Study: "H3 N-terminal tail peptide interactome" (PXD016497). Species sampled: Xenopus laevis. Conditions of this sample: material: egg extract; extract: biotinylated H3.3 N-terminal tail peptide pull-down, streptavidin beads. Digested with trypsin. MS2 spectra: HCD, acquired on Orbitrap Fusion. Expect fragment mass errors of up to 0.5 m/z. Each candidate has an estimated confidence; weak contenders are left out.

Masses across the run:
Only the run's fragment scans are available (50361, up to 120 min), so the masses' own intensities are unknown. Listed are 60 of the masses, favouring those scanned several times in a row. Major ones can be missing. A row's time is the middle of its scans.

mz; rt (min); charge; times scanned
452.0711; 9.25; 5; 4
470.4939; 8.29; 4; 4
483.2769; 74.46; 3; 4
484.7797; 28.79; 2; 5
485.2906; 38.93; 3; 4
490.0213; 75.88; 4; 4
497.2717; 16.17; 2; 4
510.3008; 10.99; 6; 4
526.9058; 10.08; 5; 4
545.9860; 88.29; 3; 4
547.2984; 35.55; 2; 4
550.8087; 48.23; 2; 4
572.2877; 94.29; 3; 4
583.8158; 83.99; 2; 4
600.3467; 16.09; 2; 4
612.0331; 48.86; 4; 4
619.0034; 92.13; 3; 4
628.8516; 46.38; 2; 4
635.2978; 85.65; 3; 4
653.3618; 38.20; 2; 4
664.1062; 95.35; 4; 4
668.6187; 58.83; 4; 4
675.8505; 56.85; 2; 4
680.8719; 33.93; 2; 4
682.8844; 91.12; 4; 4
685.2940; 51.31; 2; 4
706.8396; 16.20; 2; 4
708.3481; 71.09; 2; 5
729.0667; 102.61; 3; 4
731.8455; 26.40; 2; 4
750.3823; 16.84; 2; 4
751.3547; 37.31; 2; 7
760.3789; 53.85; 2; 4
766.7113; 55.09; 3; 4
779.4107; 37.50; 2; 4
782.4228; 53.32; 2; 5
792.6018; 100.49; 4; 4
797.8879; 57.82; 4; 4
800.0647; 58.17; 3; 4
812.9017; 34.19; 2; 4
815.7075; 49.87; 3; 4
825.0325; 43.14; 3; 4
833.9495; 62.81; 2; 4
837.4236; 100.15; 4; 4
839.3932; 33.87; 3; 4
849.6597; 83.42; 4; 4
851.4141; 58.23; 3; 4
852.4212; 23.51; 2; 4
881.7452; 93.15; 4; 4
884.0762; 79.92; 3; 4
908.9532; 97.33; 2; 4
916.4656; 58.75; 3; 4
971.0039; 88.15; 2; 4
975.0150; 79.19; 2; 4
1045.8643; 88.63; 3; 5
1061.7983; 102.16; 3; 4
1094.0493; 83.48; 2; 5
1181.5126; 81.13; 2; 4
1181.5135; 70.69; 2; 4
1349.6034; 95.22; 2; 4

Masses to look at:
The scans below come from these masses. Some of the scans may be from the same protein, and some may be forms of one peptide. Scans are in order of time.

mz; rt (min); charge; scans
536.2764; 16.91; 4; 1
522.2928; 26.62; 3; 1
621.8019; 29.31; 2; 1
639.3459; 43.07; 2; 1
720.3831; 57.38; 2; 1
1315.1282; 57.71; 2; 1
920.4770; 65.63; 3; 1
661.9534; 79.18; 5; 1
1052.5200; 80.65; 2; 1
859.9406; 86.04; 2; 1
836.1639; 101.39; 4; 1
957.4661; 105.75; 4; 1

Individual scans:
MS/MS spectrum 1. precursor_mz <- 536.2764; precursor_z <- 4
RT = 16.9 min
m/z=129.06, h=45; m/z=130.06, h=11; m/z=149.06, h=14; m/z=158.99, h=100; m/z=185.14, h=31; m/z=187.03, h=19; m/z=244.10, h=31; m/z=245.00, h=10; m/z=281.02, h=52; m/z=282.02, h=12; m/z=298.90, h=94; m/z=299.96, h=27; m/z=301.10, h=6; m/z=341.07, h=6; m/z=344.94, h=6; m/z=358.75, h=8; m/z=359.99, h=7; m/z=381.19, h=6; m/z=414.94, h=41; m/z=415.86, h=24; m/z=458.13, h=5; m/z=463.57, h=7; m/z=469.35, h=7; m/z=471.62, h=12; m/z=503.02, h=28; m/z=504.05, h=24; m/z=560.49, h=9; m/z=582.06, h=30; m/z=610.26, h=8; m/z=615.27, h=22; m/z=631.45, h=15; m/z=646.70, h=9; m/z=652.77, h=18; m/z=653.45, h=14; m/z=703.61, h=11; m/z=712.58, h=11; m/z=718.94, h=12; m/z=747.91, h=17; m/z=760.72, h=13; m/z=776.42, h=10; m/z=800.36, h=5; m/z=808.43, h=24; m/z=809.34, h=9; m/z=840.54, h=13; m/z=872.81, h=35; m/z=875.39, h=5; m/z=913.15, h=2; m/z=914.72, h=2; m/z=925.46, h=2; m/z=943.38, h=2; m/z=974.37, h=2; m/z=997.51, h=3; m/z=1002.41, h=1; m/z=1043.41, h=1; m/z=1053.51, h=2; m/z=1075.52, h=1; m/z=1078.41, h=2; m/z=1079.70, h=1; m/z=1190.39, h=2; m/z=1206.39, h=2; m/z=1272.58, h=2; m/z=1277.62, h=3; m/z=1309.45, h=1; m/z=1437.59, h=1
Matched peaks: nothing assigned
Call: none found

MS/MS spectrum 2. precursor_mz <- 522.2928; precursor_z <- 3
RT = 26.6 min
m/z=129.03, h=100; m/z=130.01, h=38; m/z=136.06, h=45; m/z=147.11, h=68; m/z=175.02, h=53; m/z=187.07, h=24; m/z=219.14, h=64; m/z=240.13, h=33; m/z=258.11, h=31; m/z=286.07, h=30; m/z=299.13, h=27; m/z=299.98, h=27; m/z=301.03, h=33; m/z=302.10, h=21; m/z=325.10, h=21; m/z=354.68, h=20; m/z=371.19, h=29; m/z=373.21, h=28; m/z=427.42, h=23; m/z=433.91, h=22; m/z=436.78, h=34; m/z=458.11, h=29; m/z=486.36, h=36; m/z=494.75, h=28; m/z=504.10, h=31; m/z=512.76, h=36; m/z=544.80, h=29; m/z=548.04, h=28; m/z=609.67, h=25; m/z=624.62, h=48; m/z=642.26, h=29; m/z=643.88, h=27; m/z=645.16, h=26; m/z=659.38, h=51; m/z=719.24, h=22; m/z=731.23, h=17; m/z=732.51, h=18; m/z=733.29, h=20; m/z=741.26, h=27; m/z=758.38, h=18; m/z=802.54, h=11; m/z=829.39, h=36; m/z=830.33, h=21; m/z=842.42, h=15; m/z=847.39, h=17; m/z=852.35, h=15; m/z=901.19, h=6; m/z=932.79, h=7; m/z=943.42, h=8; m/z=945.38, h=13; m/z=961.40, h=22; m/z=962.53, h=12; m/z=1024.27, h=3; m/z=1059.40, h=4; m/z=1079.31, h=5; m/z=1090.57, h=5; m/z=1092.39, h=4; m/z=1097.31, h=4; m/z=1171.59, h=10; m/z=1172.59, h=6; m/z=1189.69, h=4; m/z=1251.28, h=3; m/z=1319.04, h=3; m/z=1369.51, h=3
Matched peaks:
- y1, 147.11
- y3, 373.21
- y3^2+, 187.07
- y6, 758.38
- y7^2+, 436.78
- y8, 943.42
- y9, 1090.57
- y12^2+, 719.24
- y1-H2O, 129.03
- b2-H2O, 258.11
- b4-NH3, 458.11
- b8-H2O, 945.38
- y11^2+ or b11-NH3^2+, 645.16
Call: QM[Oxidation]AQFANRTKLLK (prob. 99%)

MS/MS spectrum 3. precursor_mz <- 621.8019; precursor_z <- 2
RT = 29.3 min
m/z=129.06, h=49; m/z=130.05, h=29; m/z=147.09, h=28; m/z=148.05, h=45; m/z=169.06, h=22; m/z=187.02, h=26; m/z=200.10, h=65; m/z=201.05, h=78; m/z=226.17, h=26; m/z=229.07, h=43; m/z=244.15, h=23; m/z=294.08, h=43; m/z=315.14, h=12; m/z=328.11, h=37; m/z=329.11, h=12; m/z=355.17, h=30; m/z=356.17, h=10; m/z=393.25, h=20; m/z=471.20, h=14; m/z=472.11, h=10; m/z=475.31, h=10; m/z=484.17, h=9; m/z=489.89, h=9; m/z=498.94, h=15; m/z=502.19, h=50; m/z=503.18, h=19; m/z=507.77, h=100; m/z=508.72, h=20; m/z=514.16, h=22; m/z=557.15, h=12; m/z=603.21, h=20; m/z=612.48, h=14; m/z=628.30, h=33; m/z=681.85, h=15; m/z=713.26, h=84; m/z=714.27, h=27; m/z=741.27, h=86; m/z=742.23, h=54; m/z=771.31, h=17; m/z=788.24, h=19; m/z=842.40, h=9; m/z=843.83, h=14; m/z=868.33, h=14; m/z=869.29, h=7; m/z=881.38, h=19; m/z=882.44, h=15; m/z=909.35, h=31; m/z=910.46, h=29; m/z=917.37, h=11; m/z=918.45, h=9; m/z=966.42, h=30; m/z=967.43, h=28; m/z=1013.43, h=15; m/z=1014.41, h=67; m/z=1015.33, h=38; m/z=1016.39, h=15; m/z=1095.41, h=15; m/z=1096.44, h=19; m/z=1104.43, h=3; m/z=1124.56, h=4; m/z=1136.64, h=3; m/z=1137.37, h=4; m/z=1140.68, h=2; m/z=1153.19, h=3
Matched peaks:
- y1, 148.05
- y5, 502.19
- b4, 514.16
- b5, 628.30
- b6, 741.27
- b8, 909.35
- b9, 966.42
- b10, 1095.41
- y5-H2O, 484.17
- a1, 129.06
- y5 13C, 503.18
- b6 13C, 742.23
Call: RIEDNLPAGEE (prob. 65%) or something unlisted (prob. 35%)

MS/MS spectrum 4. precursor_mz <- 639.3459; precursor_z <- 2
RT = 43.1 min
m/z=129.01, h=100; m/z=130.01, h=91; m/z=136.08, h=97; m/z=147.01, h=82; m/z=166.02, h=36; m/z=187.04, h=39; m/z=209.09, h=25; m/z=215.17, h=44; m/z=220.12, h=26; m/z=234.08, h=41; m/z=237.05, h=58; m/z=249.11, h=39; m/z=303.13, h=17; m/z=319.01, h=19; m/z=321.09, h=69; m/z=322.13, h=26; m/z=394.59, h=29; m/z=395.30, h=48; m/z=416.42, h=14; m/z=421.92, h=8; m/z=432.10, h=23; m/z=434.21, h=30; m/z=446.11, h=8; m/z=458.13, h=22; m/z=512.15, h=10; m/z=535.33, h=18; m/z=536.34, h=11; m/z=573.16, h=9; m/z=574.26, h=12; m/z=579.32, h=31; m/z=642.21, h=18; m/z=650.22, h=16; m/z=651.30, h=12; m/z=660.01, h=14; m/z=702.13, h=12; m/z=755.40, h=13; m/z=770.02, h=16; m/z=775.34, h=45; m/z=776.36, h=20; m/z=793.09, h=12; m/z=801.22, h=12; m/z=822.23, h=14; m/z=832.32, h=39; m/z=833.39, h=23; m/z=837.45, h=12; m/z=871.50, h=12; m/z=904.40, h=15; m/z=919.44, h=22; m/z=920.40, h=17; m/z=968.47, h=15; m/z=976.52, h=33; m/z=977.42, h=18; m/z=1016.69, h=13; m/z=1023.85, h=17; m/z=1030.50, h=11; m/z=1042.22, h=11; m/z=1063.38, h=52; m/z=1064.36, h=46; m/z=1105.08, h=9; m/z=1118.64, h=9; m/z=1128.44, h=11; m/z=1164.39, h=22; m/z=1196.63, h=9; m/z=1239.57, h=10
Matched peaks:
- y3, 319.01
- y4, 432.10
- y5, 579.32
- y7, 775.34
- y8, 832.32
- y9, 919.44
- y10, 976.52
- y11, 1063.38
- y12, 1164.39
- b2, 215.17
- b5, 446.11
- a2, 187.04
- y7 13C, 776.36
- y8 13C, 833.39
- y9 13C, 920.40
- y10 13C, 977.42
Call: LTSGSGPVFISGR (prob. 99%)

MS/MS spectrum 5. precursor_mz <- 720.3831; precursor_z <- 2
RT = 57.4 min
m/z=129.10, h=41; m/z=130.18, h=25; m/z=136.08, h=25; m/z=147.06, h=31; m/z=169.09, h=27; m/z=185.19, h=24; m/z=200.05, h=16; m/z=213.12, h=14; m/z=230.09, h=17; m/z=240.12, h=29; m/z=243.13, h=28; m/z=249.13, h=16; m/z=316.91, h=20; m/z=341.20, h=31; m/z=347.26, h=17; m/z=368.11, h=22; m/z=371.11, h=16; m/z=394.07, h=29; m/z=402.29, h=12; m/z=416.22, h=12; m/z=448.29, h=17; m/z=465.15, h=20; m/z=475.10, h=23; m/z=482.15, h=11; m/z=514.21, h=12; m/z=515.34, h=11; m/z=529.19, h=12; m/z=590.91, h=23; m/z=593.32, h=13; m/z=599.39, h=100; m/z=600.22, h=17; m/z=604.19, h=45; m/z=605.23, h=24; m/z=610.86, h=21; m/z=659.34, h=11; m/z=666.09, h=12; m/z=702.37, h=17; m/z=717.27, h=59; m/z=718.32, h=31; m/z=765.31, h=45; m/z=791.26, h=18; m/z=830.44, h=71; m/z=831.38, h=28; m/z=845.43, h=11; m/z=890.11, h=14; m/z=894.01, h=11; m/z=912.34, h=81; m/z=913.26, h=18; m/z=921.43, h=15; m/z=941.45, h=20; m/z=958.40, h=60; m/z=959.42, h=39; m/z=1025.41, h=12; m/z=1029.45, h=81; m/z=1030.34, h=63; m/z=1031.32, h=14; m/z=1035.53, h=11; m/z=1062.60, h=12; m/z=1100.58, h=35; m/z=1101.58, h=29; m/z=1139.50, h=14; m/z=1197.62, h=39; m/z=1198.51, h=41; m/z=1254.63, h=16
Matched peaks:
- y3, 347.26
- y4, 475.10
- y5, 604.19
- y6, 717.27
- y7, 830.44
- y8, 958.40
- y9, 1029.45
- y10, 1100.58
- y11, 1197.62
- y11^2+, 599.39
- b2, 129.10
- b3, 243.13
- b6, 482.15
- y8-NH3, 941.45
- b5-NH3, 394.07
- b6-NH3, 465.15
- b7-NH3, 593.32
- y6 13C, 718.32
- y7 13C, 831.38
- y8 13C, 959.42
- y9 13C, 1030.34
- y10 13C, 1101.58
Call: AGNPAAQLLEQTAR (prob. 99%)

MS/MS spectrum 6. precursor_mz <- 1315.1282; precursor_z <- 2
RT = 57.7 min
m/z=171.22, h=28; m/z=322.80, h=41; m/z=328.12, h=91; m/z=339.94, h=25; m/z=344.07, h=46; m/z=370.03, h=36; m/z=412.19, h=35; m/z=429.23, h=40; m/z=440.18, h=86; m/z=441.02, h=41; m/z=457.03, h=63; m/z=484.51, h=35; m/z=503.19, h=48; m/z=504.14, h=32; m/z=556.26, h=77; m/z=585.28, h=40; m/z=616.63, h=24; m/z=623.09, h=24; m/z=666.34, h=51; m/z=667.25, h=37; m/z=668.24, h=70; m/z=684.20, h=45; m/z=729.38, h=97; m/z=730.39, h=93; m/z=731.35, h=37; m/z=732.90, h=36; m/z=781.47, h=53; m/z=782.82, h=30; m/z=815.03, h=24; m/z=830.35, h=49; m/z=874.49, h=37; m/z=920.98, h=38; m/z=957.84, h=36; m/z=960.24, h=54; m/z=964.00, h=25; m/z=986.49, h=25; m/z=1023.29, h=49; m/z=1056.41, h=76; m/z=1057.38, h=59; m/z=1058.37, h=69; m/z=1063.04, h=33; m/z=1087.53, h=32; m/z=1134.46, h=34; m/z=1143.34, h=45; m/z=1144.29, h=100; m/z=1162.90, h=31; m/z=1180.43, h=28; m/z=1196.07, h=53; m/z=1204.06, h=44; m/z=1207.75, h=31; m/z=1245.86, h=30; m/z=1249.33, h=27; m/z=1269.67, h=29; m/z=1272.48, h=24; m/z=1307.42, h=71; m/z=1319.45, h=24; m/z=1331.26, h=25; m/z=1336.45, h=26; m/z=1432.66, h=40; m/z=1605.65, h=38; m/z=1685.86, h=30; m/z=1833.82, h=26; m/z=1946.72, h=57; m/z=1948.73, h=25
Matched peaks:
- y5, 503.19
- y7, 729.38
- y8, 830.35
- y10, 1056.41
- y12^2+, 623.09
- y23^2+, 1207.75
- b3, 344.07
- b4, 457.03
- b5, 585.28
- b6, 684.20
- b4-NH3, 440.18
- b6-H2O, 666.34
- y11 or y22^2+, 1143.34
- y10 13C, 1057.38
Call: QSQIQVIEDGADTTSPETPEPTASK (prob. 98%)

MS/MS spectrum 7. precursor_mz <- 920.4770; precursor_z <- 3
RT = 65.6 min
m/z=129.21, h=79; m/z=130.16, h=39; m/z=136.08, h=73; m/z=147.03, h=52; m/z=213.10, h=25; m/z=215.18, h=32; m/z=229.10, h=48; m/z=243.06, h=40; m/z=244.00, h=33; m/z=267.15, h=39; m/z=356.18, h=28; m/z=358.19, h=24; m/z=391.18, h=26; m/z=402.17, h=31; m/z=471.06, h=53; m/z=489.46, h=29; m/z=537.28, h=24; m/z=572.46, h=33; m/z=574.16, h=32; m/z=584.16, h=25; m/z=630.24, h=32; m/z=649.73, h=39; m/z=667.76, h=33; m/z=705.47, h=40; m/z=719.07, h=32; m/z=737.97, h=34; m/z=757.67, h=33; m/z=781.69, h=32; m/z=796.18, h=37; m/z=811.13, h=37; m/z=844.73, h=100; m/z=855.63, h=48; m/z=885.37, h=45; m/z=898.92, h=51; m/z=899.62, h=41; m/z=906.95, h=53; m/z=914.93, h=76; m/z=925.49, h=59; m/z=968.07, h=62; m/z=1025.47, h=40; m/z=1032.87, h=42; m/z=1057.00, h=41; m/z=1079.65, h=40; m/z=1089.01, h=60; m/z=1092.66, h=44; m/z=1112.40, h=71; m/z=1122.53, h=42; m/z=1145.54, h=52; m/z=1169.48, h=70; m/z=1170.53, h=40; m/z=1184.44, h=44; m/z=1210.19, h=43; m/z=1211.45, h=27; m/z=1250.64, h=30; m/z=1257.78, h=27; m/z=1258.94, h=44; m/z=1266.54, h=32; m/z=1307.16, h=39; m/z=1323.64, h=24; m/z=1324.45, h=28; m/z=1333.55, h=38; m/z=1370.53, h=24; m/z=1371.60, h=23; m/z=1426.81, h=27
Matched peaks:
- y1, 147.03
- y4, 537.28
- y10, 1025.47
- y11, 1112.40
- y12, 1169.48
- y13^2+, 649.73
- y17^2+, 899.62
- y18^2+, 968.07
- y20^2+, 1089.01
- y21^2+, 1145.54
- y23^2+, 1266.54
- y24^2+, 1323.64
- b2, 229.10
- b5, 584.16
- b16^2+, 925.49
- b23^2+, 1257.78
- b24^2+, 1307.16
- y3-H2O or y6^2+, 356.18
- b13^2+ or b22^3+, 796.18
- immonium Y, 136.08
- y12 13C, 1170.53
Call: IDLEILKHEIEEKGSDGAASSYQVK (prob. 98%)

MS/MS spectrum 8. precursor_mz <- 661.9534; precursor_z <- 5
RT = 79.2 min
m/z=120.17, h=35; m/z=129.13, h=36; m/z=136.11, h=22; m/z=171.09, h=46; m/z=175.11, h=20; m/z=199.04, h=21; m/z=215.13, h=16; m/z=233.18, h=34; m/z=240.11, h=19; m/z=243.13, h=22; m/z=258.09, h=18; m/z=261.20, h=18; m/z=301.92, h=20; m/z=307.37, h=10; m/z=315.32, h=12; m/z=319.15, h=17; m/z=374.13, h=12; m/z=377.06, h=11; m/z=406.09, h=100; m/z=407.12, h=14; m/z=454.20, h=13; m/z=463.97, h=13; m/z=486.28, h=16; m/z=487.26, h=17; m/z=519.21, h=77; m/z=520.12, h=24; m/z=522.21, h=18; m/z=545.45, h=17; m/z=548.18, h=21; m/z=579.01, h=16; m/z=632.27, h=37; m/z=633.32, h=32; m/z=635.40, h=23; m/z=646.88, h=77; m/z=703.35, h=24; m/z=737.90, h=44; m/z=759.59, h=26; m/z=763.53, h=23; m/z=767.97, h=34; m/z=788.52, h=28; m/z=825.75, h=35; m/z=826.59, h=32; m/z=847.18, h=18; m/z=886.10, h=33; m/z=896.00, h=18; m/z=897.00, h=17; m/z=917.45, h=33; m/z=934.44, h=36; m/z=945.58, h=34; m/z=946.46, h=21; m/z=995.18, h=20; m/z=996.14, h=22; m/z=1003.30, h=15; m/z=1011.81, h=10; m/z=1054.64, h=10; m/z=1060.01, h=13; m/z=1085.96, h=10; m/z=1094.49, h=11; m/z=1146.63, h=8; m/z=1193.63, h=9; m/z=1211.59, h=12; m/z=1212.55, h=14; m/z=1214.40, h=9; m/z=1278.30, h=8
Matched peaks:
- y1, 175.11
- y3, 319.15
- y4, 406.09
- y5, 519.21
- y6, 632.27
- y16^2+, 886.10
- b2, 199.04
- b6, 635.40
- b11, 1211.59
- b14^2+, 767.97
- b18^2+, 995.18
- b22^3+, 825.75
- y2-NH3, 215.13
- b10-H2O, 1094.49
- b11-H2O, 1193.63
- a2, 171.09
- y9 or b17^2+, 945.58
- y4 13C, 407.12
- y5 13C, 520.12
Call: VVGIEHINHLVHDAIQNVKQDDPTLLSSGR as its M+1 isotope (prob. 85%) or something unlisted (prob. 15%)

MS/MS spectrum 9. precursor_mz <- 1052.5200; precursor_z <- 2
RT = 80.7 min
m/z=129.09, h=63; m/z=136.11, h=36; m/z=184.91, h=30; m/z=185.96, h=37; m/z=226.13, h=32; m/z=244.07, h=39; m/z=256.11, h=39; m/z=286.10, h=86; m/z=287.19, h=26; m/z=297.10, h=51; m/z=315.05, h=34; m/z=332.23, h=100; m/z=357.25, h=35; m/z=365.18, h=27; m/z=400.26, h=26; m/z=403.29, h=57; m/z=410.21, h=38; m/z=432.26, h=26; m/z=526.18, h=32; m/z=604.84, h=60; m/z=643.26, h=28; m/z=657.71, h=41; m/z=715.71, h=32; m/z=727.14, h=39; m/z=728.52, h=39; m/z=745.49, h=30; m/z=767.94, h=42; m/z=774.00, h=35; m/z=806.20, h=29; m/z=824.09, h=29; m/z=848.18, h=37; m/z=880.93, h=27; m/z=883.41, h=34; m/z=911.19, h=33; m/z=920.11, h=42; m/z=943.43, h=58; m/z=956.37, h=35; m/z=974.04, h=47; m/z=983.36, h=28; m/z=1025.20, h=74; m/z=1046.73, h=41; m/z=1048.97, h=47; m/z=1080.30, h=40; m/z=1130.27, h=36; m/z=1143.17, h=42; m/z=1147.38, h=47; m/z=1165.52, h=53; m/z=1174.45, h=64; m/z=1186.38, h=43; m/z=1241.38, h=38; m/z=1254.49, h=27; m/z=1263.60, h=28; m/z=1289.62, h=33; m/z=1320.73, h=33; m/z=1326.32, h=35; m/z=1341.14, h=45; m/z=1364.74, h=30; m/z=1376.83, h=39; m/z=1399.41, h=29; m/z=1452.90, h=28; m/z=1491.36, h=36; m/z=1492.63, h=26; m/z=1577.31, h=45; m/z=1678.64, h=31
Matched peaks:
- y3, 332.23
- y11, 1174.45
- b3, 286.10
- b4, 357.25
- y1-H2O, 129.09
- y9-NH3, 983.36
- b5-H2O, 410.21
- a5, 400.26
Call: TALAAWDSNSSDINNLVQGK (prob. 90%)

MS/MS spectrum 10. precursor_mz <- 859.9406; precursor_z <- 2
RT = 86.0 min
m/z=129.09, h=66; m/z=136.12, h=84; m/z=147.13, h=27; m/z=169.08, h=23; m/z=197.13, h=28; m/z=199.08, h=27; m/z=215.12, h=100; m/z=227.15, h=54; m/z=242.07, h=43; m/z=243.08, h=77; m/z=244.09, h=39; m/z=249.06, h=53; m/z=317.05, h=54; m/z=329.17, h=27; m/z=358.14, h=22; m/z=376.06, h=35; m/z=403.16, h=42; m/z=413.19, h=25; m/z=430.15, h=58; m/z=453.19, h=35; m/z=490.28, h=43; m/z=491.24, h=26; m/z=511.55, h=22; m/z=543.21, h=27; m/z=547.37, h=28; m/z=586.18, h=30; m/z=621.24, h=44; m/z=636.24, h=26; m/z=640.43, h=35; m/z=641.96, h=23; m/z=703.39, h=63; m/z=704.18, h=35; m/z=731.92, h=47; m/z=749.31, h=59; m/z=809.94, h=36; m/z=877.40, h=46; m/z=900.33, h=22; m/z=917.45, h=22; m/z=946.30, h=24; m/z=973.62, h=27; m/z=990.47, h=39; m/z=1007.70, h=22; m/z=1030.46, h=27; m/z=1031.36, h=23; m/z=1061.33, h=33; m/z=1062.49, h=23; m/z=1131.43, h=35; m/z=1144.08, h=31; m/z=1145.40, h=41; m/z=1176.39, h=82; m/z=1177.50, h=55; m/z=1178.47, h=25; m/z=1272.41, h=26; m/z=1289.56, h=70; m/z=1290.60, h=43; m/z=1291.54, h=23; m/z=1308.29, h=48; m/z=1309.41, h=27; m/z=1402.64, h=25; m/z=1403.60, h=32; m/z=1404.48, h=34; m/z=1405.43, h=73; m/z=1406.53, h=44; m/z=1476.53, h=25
Matched peaks:
- y1, 147.13
- y4, 403.16
- y5, 490.28
- y6, 621.24
- y7, 749.31
- y8, 877.40
- y9, 990.47
- y10, 1061.33
- y11, 1176.39
- y12, 1289.56
- y13, 1402.64
- b3, 317.05
- b4, 430.15
- b5, 543.21
- y1-H2O, 129.09
- y12-H2O^2+, 636.24
- b4-NH3, 413.19
- y10 13C, 1062.49
- y11 13C, 1177.50
- y12 13C, 1290.60
Call: TSQLLDALQQMSANAK (prob. 99%)

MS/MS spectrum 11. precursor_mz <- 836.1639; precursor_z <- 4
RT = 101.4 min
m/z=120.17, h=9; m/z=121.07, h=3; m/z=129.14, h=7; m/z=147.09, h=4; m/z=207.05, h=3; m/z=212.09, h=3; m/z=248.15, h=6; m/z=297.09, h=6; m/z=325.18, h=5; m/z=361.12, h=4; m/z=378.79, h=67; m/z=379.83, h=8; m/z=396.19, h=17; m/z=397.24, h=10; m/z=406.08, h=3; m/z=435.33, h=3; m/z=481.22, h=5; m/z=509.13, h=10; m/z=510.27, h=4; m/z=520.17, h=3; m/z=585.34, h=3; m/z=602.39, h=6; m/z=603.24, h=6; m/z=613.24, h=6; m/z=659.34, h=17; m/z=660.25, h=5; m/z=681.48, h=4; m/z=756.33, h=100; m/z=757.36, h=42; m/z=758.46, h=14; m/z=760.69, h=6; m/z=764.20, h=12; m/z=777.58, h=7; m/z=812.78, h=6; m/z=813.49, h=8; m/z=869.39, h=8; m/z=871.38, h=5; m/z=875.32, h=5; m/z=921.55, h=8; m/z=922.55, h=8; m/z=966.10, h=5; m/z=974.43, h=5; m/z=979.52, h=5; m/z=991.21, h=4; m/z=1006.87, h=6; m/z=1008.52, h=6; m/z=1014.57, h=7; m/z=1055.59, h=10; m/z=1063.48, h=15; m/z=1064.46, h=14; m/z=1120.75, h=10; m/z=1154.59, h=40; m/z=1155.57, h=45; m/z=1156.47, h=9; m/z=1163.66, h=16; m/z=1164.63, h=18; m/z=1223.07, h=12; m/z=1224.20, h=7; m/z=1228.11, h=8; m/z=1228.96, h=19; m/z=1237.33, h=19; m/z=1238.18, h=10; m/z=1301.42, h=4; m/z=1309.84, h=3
Matched peaks:
- y1, 147.09
- y2, 248.15
- y3, 361.12
- y6, 602.39
- y7, 659.34
- y8, 756.33
- y8^2+, 378.79
- y9, 869.39
- y9^2+, 435.33
- y10^2+, 509.13
- b4, 406.08
- b5, 520.17
- b16^2+, 921.55
- b19^2+, 1063.48
- b21^2+, 1163.66
- b22^2+, 1237.33
- y6-NH3, 585.34
- b8-NH3, 875.32
- b21-H2O^2+, 1154.59
- b22-H2O^2+, 1228.11
- immonium F, 120.17
- y7 13C, 660.25
- y8 13C, 757.36
Call: SGNFNKDEDSETFSFHPSVISFLPGGLAITK (prob. 90%)

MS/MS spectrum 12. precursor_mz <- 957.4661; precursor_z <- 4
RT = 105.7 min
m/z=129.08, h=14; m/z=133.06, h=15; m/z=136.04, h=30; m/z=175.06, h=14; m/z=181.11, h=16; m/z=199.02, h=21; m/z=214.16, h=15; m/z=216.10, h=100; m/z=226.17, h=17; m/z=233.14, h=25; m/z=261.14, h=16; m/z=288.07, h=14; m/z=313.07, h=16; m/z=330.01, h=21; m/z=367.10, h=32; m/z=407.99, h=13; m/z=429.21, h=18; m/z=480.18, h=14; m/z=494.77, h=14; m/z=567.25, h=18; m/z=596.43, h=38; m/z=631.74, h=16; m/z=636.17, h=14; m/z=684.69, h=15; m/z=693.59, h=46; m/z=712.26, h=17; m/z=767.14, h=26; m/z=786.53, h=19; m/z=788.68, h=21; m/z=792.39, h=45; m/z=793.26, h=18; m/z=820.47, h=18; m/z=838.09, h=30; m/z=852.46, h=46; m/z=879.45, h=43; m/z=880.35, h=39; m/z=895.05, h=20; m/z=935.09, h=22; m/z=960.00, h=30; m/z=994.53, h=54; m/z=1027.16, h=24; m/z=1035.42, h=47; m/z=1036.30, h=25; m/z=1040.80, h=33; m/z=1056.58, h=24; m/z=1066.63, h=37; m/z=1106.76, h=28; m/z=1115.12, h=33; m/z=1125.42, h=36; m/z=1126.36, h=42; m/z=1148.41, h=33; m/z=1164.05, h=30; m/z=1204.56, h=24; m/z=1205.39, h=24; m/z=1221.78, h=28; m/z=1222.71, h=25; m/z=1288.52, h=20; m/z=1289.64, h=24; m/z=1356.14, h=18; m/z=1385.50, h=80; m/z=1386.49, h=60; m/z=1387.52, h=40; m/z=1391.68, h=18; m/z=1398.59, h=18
Matched peaks:
- y3, 367.10
- y4, 480.18
- y5, 567.25
- y7, 792.39
- y8, 879.45
- y9, 994.53
- y10, 1125.42
- y11, 1288.52
- y12, 1385.50
- y12^2+, 693.59
- y13^2+, 767.14
- y26^3+, 1040.80
- b2, 216.10
- b3, 330.01
- b4, 429.21
- b7, 820.47
- b18^2+, 1066.63
- b19^2+, 1148.41
- b20^2+, 1221.78
- y1-H2O, 129.08
- b2-NH3, 199.02
- b3-NH3, 313.07
- immonium Y, 136.04
- y7 13C, 793.26
- y12 13C, 1386.49
Call: SQNVYDILLTTDRAHYIQYFPYMDSPQSIGYK (prob. 99%)

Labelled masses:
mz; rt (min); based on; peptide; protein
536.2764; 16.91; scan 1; no label; -
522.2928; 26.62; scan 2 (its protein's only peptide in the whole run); QM[Oxidation]AQFANRTKLLK; Butyrophilin-like protein 1 isoform X1 (A0A1L8FCK3) (rests on one peptide)
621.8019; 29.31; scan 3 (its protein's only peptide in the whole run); RIEDNLPAGEE (uncertain); Trafficking protein particle complex subunit (A0A974DHG1), if the peptide is right (rests on one peptide)
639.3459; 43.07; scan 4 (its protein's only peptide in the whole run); LTSGSGPVFISGR; Nucleoplasmin-like protein NO29 (O42584) (rests on one peptide)
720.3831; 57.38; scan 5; AGNPAAQLLEQTAR; dctn1
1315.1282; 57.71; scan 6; QSQIQVIEDGADTTSPETPEPTASK; dctn1
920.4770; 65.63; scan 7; IDLEILKHEIEEKGSDGAASSYQVK; dctn1
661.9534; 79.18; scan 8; VVGIEHINHLVHDAIQNVKQDDPTLLSSGR as its M+1 isotope; Protein-L-isoaspartate O-methyltransferase (A0A1L8FB13)
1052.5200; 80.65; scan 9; TALAAWDSNSSDINNLVQGK; chek1.L
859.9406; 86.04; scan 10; TSQLLDALQQMSANAK; dctn1
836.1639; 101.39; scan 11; SGNFNKDEDSETFSFHPSVISFLPGGLAITK; Uncharacterized protein (A0A974H3D2)
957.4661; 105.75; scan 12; SQNVYDILLTTDRAHYIQYFPYMDSPQSIGYK; Protein-L-isoaspartate O-methyltransferase (A0A1L8FB13)

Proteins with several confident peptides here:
- Scans 5, 6, 7 and 10: 4 peptides of Dynactin subunit 1 (dctn1, Q6PCJ1). These scans cover residues 74-98, 295-319, 1108-1123 and 1132-1145 of its 1232 residues.
- Scans 8 and 12: 2 peptides of Protein-L-isoaspartate O-methyltransferase (XB5997770.L, A0A1L8FB13). These scans cover residues 61-92 and 142-171 of its 264 residues.